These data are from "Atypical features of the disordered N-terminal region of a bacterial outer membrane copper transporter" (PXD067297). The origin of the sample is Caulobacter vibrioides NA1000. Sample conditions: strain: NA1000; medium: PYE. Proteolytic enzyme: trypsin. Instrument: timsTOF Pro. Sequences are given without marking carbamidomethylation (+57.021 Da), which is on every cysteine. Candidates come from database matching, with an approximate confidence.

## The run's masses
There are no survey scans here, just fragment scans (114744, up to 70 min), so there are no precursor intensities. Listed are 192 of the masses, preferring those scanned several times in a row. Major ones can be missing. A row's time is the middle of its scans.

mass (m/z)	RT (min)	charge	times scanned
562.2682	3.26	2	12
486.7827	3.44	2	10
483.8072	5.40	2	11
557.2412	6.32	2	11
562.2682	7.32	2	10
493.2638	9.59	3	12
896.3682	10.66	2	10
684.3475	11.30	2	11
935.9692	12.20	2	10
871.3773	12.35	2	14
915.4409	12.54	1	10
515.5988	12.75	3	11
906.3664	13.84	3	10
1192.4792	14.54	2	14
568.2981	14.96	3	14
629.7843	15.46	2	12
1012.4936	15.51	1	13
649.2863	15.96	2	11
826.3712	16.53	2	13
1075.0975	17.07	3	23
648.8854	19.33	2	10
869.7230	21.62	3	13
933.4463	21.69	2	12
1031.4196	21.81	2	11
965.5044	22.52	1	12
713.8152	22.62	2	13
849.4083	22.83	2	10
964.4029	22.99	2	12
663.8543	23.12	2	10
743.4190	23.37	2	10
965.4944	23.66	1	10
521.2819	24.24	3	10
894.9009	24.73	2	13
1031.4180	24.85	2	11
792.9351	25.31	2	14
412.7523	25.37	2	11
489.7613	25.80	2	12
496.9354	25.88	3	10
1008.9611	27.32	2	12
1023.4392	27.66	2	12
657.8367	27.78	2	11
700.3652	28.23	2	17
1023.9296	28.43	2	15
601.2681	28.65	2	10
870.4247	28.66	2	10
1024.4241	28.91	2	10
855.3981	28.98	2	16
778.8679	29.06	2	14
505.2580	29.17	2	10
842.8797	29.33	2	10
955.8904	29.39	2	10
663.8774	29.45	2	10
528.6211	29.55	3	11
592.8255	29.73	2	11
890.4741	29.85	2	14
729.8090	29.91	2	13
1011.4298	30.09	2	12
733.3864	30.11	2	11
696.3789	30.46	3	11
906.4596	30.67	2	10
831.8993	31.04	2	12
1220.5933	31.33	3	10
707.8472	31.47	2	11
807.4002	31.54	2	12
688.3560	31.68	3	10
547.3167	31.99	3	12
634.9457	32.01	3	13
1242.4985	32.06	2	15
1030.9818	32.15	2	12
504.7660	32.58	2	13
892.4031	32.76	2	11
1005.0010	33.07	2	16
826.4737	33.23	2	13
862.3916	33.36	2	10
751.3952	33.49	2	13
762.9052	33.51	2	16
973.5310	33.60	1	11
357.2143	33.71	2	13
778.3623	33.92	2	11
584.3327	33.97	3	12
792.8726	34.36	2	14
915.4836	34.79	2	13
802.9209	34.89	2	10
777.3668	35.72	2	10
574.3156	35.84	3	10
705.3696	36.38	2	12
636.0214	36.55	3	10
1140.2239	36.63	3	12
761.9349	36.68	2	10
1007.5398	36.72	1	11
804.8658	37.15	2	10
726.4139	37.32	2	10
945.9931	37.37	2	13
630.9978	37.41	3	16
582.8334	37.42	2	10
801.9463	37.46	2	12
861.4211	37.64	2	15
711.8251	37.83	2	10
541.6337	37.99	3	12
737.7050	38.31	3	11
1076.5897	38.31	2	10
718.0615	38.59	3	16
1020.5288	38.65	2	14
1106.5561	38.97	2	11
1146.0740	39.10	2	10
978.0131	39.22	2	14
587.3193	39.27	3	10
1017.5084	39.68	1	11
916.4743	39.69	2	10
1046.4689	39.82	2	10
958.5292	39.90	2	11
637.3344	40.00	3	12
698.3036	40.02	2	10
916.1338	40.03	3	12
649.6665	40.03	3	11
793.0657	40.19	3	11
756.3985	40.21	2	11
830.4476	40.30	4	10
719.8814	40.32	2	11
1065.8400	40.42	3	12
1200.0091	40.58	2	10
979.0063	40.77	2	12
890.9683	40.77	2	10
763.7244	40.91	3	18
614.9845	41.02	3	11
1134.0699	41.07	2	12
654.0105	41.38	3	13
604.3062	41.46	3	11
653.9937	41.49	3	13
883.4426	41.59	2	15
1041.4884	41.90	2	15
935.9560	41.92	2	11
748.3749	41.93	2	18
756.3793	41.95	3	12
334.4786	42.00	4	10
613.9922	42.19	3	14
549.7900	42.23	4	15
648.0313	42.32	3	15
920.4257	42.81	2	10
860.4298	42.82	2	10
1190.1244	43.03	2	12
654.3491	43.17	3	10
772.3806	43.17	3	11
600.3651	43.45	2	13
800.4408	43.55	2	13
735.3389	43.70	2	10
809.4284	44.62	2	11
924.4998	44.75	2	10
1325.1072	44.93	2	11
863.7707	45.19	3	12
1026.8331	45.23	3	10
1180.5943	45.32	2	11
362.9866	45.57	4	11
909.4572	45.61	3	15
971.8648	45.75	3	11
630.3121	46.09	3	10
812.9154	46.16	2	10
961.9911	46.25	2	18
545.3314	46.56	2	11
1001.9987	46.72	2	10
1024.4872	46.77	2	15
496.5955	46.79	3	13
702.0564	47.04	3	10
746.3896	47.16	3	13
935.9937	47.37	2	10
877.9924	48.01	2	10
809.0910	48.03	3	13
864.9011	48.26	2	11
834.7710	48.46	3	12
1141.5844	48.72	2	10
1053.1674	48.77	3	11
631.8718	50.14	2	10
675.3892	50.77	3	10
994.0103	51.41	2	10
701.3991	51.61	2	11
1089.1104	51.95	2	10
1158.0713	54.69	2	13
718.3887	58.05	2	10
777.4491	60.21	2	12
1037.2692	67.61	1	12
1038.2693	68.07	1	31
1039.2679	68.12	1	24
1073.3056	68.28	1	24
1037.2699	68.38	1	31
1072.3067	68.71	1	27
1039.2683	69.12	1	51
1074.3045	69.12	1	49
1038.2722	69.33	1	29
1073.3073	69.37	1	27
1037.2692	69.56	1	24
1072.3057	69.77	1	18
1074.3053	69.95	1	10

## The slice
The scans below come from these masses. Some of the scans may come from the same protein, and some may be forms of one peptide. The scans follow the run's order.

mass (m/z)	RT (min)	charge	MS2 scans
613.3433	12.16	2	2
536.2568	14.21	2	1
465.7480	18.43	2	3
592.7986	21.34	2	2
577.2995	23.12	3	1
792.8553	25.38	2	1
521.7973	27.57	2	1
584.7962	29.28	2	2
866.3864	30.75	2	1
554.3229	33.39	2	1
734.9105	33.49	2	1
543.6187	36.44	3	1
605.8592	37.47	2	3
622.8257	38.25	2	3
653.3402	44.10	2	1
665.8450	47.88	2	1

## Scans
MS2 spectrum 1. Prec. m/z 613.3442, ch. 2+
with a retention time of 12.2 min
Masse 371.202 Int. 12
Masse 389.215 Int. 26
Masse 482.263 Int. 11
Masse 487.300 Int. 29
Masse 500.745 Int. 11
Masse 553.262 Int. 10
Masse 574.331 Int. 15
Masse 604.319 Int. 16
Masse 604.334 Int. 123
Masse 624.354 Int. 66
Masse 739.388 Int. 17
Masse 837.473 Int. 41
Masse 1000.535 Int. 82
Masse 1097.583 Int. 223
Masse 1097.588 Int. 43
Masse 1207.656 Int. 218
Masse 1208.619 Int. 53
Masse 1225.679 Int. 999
Peaks accounted for:
487.30  y4
624.35  y5
837.47  y7
1000.54  y8
1097.58  y9
389.22  b3
739.39  b6
371.20  b3-H2O
482.26  b8-NH3++
604.33  precursor-H2O++
1225.68  precursor
Peptide candidates:
1. KPYNVHQIAR [firm]

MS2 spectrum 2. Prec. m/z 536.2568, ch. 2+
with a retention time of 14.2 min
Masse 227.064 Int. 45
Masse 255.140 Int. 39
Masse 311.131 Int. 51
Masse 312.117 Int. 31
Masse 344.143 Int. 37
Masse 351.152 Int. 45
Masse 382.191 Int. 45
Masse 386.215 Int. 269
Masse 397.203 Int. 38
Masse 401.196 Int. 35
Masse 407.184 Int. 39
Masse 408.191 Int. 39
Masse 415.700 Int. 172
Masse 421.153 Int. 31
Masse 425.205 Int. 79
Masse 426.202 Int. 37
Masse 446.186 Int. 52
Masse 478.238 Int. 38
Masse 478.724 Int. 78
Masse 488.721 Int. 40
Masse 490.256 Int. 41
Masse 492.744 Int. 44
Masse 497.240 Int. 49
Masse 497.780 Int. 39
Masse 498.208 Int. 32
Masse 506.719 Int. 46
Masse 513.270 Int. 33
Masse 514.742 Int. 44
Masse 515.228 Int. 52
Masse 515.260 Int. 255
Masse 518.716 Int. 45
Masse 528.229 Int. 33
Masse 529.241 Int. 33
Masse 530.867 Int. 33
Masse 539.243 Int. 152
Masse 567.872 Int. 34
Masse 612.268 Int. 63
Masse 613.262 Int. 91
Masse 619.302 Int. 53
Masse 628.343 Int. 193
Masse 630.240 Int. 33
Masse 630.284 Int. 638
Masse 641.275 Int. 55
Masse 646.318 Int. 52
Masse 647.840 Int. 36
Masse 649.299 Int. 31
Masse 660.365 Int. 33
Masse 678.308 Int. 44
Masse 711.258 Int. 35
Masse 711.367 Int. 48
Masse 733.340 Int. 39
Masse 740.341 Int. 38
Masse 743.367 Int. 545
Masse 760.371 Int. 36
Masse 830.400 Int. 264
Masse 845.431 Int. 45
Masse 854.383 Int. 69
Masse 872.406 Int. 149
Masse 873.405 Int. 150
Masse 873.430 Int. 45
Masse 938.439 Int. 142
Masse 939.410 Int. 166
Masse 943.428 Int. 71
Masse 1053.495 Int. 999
Peaks accounted for:
386.22  y3
515.26  y4
630.28  y5
743.37  y6
872.41  y7
478.72  b8++
612.27  y5-H2O
613.26  y5-NH3
311.13  b3-H2O
312.12  b3-NH3
425.21  b4-NH3
539.24  b5-H2O
938.44  b8-H2O
939.41  b8-NH3
873.41  y7 iso1
Peptide candidates:
1. QAELDENRP [firm]

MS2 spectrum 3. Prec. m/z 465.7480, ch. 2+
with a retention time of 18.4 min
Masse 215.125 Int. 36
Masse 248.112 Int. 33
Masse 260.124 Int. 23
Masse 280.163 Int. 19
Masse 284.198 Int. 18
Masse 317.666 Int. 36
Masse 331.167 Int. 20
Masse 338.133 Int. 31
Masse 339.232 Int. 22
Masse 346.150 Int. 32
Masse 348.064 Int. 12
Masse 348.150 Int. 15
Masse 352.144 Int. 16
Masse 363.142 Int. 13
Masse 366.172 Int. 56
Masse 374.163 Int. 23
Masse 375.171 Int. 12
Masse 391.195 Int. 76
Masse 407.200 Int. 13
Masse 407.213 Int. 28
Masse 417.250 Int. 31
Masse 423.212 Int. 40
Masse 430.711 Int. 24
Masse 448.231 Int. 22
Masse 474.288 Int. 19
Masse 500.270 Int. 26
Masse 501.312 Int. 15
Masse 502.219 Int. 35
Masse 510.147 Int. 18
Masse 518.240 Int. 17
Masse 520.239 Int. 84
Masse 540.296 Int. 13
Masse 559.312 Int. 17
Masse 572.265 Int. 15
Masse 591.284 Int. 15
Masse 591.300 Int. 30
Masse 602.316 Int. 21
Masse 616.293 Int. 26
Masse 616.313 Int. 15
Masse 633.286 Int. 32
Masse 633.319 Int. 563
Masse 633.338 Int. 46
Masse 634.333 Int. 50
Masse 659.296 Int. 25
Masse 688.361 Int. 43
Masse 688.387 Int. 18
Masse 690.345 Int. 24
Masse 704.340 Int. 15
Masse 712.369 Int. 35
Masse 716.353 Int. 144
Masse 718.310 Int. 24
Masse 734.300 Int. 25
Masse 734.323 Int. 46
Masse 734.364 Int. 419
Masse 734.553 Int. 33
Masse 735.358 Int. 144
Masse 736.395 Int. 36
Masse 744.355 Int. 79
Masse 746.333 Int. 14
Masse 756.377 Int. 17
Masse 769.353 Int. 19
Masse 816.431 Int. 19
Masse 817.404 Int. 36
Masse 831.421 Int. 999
Peaks accounted for:
391.20  y3
520.24  y4
633.32  y5
734.36  y6
831.42  y7
540.30  b5
756.38  b7
374.16  y3-NH3
502.22  y4-H2O
616.29  y5-NH3
716.35  y6-H2O
407.21  y7-H2O++
280.16  b3-H2O
Peptide candidates:
1. VPTLESER [firm]

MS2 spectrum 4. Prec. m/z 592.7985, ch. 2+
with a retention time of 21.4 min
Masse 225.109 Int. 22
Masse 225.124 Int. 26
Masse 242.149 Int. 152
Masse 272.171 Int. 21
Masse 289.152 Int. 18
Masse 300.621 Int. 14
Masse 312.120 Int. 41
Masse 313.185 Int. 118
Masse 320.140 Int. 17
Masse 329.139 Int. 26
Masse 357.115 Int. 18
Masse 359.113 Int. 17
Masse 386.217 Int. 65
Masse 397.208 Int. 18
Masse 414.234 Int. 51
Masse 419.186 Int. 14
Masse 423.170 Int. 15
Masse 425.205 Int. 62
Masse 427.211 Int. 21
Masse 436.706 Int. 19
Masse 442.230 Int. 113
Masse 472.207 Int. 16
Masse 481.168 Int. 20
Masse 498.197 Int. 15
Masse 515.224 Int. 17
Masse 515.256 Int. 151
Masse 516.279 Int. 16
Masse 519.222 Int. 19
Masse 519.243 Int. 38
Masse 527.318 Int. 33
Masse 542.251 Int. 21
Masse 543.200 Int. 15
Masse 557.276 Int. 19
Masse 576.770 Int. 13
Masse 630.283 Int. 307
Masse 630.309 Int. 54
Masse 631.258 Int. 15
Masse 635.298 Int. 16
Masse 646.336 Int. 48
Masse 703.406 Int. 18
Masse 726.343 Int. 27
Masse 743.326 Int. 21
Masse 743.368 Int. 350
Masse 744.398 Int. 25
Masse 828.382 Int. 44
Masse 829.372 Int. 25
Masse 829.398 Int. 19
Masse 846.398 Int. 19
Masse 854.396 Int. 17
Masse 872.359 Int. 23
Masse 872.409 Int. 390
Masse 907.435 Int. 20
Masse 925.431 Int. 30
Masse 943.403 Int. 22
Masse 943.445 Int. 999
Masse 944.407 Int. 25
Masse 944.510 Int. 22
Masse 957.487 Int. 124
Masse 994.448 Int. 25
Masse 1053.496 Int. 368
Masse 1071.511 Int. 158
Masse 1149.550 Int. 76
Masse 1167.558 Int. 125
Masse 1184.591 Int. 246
Relative to scan 2, the neutral mass is about 113.08 Da heavier. Recurring here: scan 2's y3, y4, y5, y6 and y7.
Peaks accounted for:
272.17  y2
386.22  y3
515.26  y4
630.28  y5
743.37  y6
872.41  y7
436.71  y7++
943.45  y8
1071.51  y9
242.15  b2
313.19  b3
442.23  b4
726.34  y6-NH3
854.40  y7-H2O
925.43  y8-H2O
1053.50  y9-H2O
225.12  b2-NH3
425.21  b4-NH3
414.23  a4
1184.59  precursor
Peptide candidates:
1. LQAELDENRP [firm]

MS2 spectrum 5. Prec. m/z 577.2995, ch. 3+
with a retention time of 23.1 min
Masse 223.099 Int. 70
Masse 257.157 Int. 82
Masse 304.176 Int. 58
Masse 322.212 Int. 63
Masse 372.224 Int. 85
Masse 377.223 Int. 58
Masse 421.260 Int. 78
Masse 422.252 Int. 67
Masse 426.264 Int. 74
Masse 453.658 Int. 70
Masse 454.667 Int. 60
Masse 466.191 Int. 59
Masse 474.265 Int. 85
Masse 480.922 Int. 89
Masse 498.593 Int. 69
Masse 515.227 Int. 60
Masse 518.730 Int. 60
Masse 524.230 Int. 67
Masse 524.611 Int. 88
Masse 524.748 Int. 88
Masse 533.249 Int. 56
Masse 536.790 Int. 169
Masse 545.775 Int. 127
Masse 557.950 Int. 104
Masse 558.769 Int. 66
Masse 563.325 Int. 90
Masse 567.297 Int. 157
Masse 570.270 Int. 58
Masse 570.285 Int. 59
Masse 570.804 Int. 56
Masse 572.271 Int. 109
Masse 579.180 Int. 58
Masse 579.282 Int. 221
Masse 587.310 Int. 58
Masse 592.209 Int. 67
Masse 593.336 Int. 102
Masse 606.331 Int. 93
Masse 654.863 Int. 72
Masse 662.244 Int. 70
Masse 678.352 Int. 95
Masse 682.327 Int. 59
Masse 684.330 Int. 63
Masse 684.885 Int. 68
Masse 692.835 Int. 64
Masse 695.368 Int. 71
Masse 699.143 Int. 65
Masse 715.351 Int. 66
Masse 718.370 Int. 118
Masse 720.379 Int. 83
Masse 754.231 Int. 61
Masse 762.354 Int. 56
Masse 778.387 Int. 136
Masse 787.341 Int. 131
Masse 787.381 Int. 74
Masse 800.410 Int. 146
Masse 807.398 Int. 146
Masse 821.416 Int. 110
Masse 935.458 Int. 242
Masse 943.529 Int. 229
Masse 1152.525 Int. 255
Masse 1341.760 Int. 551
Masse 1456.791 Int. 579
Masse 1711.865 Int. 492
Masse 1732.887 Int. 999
Peaks accounted for:
474.27  y4
372.22  y6++
943.53  y8
536.79  y9++
593.34  y10++
1341.76  y11
1456.79  y12
524.61  y13+++
572.27  b10++
778.39  b14++
257.16  y2-NH3
720.38  y12-NH3++
821.42  y14-NH3++
684.33  b12-H2O++
Peptide candidates:
1. ASDDRLEAERLEAVR [firm]
Likely also present: AM(ox)QEDAAVFR (2+, m/z 577.27): y5 563.33, b6 662.24, y6 678.35, y7 807.40, y8 935.46

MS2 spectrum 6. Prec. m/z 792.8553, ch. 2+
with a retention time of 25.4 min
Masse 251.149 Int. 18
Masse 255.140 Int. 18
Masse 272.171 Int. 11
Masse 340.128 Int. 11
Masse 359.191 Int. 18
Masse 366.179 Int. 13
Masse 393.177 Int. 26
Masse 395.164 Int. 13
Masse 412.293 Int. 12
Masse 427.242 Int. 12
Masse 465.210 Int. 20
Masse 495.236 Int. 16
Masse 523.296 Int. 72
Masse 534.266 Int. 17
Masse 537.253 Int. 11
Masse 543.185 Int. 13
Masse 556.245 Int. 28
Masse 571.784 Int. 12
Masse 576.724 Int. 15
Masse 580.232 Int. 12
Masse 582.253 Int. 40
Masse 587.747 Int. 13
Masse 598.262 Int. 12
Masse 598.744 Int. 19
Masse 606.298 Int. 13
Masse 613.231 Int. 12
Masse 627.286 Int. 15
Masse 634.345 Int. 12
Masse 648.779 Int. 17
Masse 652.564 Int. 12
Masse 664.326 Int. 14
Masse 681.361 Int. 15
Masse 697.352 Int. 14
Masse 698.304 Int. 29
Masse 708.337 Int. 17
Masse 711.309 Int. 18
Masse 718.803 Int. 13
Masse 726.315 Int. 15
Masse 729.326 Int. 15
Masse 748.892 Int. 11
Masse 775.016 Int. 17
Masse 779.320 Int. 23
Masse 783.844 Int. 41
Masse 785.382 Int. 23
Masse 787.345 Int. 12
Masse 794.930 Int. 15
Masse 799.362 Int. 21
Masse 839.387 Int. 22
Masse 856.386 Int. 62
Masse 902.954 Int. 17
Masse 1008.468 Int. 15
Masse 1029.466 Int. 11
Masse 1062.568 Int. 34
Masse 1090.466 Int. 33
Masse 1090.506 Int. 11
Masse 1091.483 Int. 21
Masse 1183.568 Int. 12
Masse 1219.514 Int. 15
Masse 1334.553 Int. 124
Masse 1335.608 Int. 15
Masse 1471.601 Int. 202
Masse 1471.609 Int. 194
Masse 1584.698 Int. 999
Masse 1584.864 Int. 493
Peaks accounted for:
393.18  y3
556.25  y4
627.29  y5
698.30  y6
799.36  y7
856.39  y8
1090.51  y10
1219.51  y11
1334.55  y12
1471.61  y13
251.15  b2
366.18  b3
582.25  b5
729.33  b6
1029.47  b10
711.31  b6-H2O
783.84  precursor-H2O++
1584.70  precursor
Peptide candidates:
1. IHDESFGTAAYMDK [firm]

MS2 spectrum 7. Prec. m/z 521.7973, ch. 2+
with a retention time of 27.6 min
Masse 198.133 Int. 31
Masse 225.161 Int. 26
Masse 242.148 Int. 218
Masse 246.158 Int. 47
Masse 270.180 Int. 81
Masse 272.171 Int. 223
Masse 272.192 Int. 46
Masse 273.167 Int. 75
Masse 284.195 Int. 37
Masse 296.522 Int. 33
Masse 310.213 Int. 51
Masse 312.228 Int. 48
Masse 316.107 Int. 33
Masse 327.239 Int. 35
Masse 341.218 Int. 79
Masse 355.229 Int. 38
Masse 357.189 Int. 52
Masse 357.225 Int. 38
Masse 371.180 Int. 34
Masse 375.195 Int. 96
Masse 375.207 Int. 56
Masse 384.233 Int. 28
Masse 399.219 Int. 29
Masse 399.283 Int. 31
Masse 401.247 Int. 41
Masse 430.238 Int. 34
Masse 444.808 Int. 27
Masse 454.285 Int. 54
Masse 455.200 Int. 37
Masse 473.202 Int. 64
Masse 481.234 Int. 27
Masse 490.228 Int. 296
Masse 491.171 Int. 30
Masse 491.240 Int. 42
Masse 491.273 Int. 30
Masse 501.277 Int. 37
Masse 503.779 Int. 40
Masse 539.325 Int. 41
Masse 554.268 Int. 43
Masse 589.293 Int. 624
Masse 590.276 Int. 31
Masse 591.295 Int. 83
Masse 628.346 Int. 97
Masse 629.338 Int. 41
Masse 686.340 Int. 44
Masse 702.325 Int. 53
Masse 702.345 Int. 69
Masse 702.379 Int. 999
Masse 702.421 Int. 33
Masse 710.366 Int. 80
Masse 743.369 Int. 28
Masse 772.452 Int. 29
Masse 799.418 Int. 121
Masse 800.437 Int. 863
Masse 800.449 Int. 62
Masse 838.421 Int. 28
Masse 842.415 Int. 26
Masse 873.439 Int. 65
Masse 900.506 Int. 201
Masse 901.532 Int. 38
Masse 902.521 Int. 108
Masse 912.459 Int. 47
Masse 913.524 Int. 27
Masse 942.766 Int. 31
Peaks accounted for:
246.16  y2
375.20  y3
490.23  y4
589.29  y5
702.38  y6
900.51  y8
242.15  b3
341.22  b4
357.19  y3-H2O
473.20  y4-NH3
270.18  internal AVV
312.23  internal VVL
Peptide candidates:
1. AAVVLVDEAR [firm]

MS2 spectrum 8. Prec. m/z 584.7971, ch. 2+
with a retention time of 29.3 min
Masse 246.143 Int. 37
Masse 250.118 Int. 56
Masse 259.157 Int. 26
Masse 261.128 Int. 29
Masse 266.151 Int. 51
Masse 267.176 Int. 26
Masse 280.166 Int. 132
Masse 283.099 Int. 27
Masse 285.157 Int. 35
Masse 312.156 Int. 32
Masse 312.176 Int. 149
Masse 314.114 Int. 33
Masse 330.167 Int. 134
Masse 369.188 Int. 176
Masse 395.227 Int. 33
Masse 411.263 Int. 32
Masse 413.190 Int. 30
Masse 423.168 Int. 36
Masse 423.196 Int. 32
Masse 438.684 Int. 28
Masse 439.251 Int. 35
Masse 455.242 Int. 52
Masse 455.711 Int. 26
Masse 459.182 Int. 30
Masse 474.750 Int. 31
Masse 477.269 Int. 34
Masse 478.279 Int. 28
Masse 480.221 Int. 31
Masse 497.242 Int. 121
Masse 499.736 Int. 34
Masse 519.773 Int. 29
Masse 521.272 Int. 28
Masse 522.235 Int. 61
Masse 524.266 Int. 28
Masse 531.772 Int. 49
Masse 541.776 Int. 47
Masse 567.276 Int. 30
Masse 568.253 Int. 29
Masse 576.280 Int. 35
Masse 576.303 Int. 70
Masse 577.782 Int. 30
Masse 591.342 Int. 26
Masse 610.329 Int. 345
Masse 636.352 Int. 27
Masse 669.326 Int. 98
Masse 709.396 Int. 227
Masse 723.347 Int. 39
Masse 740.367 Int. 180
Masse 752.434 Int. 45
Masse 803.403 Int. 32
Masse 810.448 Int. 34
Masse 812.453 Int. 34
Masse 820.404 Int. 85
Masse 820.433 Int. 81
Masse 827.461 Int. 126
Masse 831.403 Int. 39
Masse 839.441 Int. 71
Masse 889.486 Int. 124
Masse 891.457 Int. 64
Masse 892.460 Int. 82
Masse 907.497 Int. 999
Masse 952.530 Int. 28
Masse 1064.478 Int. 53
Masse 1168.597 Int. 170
Peaks accounted for:
369.19  y4
497.24  y5
610.33  y6
709.40  y7
810.45  y8
907.50  y9
519.77  y10++
480.22  y5-NH3
889.49  y9-H2O
Peptide candidates:
1. EMPTVIQGGVH picked at isotope +1 [good]
2. ESLVAELDHR [speculative]

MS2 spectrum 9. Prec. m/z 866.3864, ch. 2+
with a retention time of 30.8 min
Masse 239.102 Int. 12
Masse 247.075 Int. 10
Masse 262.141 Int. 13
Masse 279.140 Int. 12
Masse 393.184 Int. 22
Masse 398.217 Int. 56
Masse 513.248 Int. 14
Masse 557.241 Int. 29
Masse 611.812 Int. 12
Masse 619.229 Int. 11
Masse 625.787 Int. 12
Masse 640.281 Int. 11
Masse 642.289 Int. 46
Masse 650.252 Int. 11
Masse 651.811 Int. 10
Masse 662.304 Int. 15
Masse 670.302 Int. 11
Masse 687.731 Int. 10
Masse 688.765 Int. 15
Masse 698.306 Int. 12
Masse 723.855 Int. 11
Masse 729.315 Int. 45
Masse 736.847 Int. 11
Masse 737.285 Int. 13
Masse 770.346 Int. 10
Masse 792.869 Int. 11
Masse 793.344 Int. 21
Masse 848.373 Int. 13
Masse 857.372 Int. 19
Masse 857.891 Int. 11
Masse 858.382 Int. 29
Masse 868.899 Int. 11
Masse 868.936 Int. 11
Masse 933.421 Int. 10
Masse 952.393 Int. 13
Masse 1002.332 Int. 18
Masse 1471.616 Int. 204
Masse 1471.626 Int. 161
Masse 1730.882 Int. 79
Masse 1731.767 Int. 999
Against scan 6, this peptide measures about 147.06 Da heavier. The peaks in common include that scan's y3, y6 and y13. Moved by the same mass: that scan's b2 to 398.22 (b3 here), b3 to 513.25 (b4 here), b5 to 729.32 (b6 here).
Peaks accounted for:
262.14  y2
393.18  y3
698.31  y6
1471.62  y13
792.87  y14++
398.22  b3
513.25  b4
642.29  b5
729.32  b6
933.42  b8
670.30  b12++
793.34  b14++
858.38  b7-H2O
857.37  precursor-H2O++
857.89  precursor-NH3++
1731.77  precursor
Peptide candidates:
1. FIHDESFGTAAYMDK [firm]

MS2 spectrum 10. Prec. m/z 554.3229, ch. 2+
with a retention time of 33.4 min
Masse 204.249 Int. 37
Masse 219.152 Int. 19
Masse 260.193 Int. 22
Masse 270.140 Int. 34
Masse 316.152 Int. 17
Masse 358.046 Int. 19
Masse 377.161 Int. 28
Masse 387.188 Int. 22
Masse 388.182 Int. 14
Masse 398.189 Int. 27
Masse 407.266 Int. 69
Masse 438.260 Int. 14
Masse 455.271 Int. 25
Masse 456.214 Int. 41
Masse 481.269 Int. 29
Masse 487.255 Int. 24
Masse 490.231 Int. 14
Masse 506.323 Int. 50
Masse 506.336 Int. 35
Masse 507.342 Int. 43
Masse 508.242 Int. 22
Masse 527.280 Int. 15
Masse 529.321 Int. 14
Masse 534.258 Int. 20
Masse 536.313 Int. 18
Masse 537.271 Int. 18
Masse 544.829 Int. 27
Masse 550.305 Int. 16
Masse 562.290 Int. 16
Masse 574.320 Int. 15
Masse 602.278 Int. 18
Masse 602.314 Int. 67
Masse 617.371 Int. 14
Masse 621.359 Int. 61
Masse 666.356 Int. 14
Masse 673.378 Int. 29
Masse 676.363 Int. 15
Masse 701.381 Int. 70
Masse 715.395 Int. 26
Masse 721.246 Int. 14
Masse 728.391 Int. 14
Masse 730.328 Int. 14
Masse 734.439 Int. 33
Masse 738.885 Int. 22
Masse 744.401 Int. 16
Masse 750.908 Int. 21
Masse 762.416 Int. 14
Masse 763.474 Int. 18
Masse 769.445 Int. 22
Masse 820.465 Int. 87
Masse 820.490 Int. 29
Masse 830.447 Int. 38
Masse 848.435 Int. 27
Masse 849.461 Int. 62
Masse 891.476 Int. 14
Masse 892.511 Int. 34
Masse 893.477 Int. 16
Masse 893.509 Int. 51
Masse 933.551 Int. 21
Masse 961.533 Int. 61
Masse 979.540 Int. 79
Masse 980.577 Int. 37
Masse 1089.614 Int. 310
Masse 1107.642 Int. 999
Peaks accounted for:
260.19  y2
407.27  y3
506.34  y4
621.36  y5
734.44  y6
892.51  y8
979.54  y9
602.31  b6
701.38  b7
848.44  b8
961.53  b9
481.27  b9++
270.14  b3-NH3
830.45  b8-H2O
574.32  a6
1107.64  precursor
387.19  internal ASLD
Peptide candidates:
1. KSASLDVFLK [firm]

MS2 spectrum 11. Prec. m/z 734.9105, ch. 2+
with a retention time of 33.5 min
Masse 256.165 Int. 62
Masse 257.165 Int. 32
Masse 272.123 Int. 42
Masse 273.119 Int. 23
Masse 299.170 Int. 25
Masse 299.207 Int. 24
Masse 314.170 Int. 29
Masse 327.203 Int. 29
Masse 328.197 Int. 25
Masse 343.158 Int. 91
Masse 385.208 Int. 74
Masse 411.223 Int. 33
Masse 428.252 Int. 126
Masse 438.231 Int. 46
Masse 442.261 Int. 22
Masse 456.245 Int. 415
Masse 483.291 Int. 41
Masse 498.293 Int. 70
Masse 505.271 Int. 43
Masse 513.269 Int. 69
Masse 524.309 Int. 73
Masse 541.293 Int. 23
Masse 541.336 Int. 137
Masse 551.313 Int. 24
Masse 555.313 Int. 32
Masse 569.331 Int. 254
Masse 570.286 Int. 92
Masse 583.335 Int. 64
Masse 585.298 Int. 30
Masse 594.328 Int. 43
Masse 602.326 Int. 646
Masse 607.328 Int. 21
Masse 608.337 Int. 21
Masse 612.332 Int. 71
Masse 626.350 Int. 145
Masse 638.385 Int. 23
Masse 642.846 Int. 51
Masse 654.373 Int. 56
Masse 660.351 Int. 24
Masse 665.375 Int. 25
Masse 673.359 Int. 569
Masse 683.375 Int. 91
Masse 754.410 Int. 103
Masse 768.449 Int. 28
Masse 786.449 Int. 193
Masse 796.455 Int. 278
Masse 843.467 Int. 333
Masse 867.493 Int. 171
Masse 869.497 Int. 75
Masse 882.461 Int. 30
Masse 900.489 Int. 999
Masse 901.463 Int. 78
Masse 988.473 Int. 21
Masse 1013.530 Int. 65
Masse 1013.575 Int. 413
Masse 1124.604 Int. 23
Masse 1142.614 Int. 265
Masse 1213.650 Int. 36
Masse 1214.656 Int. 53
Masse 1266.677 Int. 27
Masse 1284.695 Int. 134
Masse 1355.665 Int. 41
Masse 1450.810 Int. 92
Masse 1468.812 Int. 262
Peaks accounted for:
505.27  y4
602.33  y5
673.36  y6
786.45  y7
843.47  y8
900.49  y9
1013.58  y10
1142.61  y11
1213.65  y12
607.33  y12++
1284.70  y13
642.85  y13++
256.17  b3
327.20  b4
456.25  b5
569.33  b6
626.35  b7
683.38  b8
796.46  b9
867.49  b10
585.30  y5-NH3
385.21  y7-NH3++
1124.60  y11-H2O
1266.68  y13-H2O
438.23  b5-H2O
551.31  b6-H2O
608.34  b7-H2O
299.21  a4
428.25  a5
541.34  a6
1468.81  precursor
272.12  internal AAE
299.17  internal GGLA
314.17  internal AEL
343.16  internal AAAE
1214.66  y12 iso1
Peptide candidates:
1. IAAAELGGLAPTQTR [firm]

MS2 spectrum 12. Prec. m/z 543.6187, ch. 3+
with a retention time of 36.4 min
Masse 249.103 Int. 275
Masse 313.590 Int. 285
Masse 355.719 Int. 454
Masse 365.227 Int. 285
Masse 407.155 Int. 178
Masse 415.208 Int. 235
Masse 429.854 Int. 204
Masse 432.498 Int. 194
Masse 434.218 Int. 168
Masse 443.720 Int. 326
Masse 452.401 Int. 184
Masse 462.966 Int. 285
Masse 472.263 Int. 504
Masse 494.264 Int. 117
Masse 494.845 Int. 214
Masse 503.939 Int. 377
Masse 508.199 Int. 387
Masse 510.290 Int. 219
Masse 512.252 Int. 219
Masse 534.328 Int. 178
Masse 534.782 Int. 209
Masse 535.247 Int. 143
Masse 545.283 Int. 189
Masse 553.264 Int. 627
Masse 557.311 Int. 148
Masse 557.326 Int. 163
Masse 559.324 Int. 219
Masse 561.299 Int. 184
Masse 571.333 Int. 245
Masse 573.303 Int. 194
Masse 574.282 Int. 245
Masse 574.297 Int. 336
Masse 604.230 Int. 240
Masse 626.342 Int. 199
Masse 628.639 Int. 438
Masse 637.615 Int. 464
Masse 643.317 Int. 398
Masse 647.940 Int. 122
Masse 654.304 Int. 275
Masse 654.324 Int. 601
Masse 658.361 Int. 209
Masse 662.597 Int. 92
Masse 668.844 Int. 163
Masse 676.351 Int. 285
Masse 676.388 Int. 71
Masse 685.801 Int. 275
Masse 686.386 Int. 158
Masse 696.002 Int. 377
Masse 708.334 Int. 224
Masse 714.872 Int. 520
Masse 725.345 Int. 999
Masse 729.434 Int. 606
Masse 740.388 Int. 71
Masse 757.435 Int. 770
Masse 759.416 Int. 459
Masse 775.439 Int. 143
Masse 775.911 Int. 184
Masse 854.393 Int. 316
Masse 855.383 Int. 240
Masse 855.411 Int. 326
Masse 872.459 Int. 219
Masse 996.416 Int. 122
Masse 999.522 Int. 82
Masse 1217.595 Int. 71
Peaks accounted for:
553.26  y5
654.30  y6
725.35  y7
714.87  y13++
658.36  b6
757.44  b7
535.25  y5-H2O
708.33  y7-NH3
854.39  y8-H2O
855.38  y8-NH3
494.26  b5-NH3
407.16  internal GYAD
Peptide candidates:
1. SIGRPFVFATGYADK [good]

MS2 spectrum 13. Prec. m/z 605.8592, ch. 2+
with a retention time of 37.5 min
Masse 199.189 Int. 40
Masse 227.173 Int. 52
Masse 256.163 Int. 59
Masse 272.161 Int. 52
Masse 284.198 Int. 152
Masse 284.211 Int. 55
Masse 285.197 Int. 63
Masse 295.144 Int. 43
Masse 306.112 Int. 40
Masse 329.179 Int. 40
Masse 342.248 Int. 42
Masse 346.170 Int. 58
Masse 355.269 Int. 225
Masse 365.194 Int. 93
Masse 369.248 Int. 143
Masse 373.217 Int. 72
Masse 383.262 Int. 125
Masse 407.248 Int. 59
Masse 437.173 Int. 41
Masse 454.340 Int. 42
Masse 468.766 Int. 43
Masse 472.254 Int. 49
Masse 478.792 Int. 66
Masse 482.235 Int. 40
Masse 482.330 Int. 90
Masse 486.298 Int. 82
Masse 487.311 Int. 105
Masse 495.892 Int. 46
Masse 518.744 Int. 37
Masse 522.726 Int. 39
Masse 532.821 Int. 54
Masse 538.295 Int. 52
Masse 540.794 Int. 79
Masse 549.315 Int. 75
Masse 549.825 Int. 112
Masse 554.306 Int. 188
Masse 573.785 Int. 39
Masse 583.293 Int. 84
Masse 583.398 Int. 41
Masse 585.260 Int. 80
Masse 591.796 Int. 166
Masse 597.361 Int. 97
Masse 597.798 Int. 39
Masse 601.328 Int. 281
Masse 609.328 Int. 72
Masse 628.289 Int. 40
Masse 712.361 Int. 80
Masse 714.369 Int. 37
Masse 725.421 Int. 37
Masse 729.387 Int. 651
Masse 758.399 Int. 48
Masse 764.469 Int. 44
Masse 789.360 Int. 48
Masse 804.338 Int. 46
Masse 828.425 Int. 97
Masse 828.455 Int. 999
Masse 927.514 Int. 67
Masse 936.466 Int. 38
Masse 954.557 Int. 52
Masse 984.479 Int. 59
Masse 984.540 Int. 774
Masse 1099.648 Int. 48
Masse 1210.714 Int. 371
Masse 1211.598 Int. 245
Peaks accounted for:
373.22  y3
486.30  y4
601.33  y5
729.39  y6
365.19  y6++
828.46  y7
927.51  y8
984.54  y9
549.32  y10++
227.17  b2
284.20  b3
383.26  b4
482.33  b5
725.42  b7
712.36  y6-NH3
540.79  y10-NH3++
355.27  a4
1210.71  precursor
256.16  internal GVV
369.25  internal IGVV
Peptide candidates:
1. LIGVVQDITPR [firm]

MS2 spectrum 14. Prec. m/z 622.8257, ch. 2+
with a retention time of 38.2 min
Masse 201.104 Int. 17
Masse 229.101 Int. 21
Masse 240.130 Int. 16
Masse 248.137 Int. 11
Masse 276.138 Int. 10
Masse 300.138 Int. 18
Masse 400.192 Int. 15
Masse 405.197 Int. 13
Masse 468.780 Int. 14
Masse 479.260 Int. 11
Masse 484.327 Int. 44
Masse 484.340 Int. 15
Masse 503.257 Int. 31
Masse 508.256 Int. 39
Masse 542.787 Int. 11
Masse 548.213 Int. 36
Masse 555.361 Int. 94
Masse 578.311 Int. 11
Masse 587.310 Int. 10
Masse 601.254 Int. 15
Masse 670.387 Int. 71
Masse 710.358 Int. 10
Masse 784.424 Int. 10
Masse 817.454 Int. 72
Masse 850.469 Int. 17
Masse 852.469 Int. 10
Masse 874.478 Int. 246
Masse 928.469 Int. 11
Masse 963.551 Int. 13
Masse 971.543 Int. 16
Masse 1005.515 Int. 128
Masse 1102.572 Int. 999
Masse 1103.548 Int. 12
Peaks accounted for:
484.33  y4
555.36  y5
670.39  y6
817.45  y7
874.48  y8
1005.52  y9
503.26  y9++
1102.57  y10
587.31  y11++
240.13  b3
542.79  y10-H2O++
201.10  internal PM-CO
229.10  internal PM
300.14  internal APM
548.21  internal PMGFD
Peptide candidates:
1. AAPMGFDAPIVR [firm]

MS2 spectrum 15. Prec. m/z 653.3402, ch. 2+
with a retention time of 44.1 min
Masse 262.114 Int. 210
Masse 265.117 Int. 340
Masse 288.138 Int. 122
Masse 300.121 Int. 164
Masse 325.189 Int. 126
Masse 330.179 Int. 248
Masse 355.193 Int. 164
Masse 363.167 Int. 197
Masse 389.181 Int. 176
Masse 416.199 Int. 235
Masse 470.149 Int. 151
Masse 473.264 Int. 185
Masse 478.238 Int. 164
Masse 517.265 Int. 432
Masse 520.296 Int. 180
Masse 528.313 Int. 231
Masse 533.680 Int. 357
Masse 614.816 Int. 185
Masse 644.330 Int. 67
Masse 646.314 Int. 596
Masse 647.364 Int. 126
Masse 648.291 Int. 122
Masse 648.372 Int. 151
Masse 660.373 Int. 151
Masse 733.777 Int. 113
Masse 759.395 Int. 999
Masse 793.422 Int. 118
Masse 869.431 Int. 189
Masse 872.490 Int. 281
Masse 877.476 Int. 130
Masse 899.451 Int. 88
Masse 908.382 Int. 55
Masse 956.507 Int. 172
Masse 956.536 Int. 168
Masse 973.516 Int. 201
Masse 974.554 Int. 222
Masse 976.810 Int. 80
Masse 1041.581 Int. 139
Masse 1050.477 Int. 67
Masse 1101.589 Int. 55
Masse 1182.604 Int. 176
Peaks accounted for:
517.27  y5
646.31  y6
759.40  y7
872.49  y8
973.52  y9
1101.59  y11
262.11  b3
660.37  b7
956.51  y9-NH3
416.20  b5-H2O
644.33  precursor-H2O++
Peptide candidates:
1. GFGATLIEDVAGR [firm]

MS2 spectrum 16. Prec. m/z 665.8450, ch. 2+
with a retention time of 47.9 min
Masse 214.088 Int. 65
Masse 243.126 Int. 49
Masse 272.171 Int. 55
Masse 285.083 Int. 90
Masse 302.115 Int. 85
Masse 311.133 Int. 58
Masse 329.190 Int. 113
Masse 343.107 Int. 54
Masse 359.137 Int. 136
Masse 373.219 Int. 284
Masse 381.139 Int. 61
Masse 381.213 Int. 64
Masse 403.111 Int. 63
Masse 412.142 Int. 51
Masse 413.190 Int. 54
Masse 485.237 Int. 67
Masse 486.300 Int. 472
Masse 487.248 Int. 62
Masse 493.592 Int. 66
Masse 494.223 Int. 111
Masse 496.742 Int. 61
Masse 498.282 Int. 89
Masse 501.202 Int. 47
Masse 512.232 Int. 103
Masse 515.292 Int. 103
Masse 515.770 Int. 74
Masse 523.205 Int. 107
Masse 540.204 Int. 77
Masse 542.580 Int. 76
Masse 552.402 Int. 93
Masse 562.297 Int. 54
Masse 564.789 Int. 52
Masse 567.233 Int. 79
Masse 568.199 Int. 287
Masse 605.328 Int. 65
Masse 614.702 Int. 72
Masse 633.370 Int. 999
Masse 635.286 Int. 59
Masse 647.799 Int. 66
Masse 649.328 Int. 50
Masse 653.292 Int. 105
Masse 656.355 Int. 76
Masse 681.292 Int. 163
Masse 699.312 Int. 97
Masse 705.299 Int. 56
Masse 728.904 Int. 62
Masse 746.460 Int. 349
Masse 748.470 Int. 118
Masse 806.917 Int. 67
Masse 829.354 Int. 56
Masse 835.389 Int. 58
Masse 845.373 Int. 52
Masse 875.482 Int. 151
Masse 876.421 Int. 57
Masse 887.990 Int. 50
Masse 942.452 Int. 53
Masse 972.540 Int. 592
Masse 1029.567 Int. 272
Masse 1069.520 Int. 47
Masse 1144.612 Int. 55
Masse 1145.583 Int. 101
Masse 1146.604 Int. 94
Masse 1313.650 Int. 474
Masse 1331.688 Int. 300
Peaks accounted for:
272.17  y2
373.22  y3
486.30  y4
633.37  y5
746.46  y6
875.48  y7
972.54  y8
1029.57  y9
515.29  y9++
1144.61  y10
302.12  b2
359.14  b3
845.37  b7
Peptide candidates:
1. WDGPELFLTPR [firm]

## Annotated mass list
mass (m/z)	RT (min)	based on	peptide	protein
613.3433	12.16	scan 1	KPYNVHQIAR	histidine kinase (A0A0H3CCT3)
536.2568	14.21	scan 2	QAELDENRP	Heme exporter protein D (A0A0H3CE33)
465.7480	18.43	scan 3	VPTLESER	histidine kinase (A0A0H3CCT3)
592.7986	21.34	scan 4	LQAELDENRP	Heme exporter protein D (A0A0H3CE33)
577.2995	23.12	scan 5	ASDDRLEAERLEAVR	histidine kinase (A0A0H3CCT3)
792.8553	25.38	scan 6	IHDESFGTAAYMDK	rbfA
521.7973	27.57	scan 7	AAVVLVDEAR	histidine kinase (A0A0H3CCT3)
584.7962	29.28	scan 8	EMPTVIQGGVH picked at isotope +1	purC1
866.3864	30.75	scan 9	FIHDESFGTAAYMDK	rbfA
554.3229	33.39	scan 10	KSASLDVFLK	histidine kinase (A0A0H3CCT3)
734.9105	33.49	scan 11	IAAAELGGLAPTQTR	histidine kinase (A0A0H3CCT3)
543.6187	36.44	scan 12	SIGRPFVFATGYADK	histidine kinase (A0A0H3CCT3)
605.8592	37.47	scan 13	LIGVVQDITPR	histidine kinase (A0A0H3CCT3)
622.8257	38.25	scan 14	AAPMGFDAPIVR	histidine kinase (A0A0H3CCT3)
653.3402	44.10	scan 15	GFGATLIEDVAGR	histidine kinase (A0A0H3CCT3)
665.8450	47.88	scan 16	WDGPELFLTPR	histidine kinase (A0A0H3CCT3)

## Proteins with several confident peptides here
- Scans 1, 3, 5, 7, 10, 11, 12, 13, 14, 15 and 16: 11 peptides of histidine kinase (CCNA_03675, A0A0H3CCT3). These scans cover residues 7-21, 51-60, 145-152, 259-269, 304-313, 342-367, 427-439 and 567-603 of its 612 residues.
- Scans 2 and 4: 2 peptides of Heme exporter protein D (CCNA_03787, A0A0H3CE33). These scans cover residues 46-55 of its 55 residues.
- Scans 6 and 9: 2 peptides of Ribosome-binding factor A (rbfA, B8GWZ3). These scans cover residues 111-125 of its 149 residues.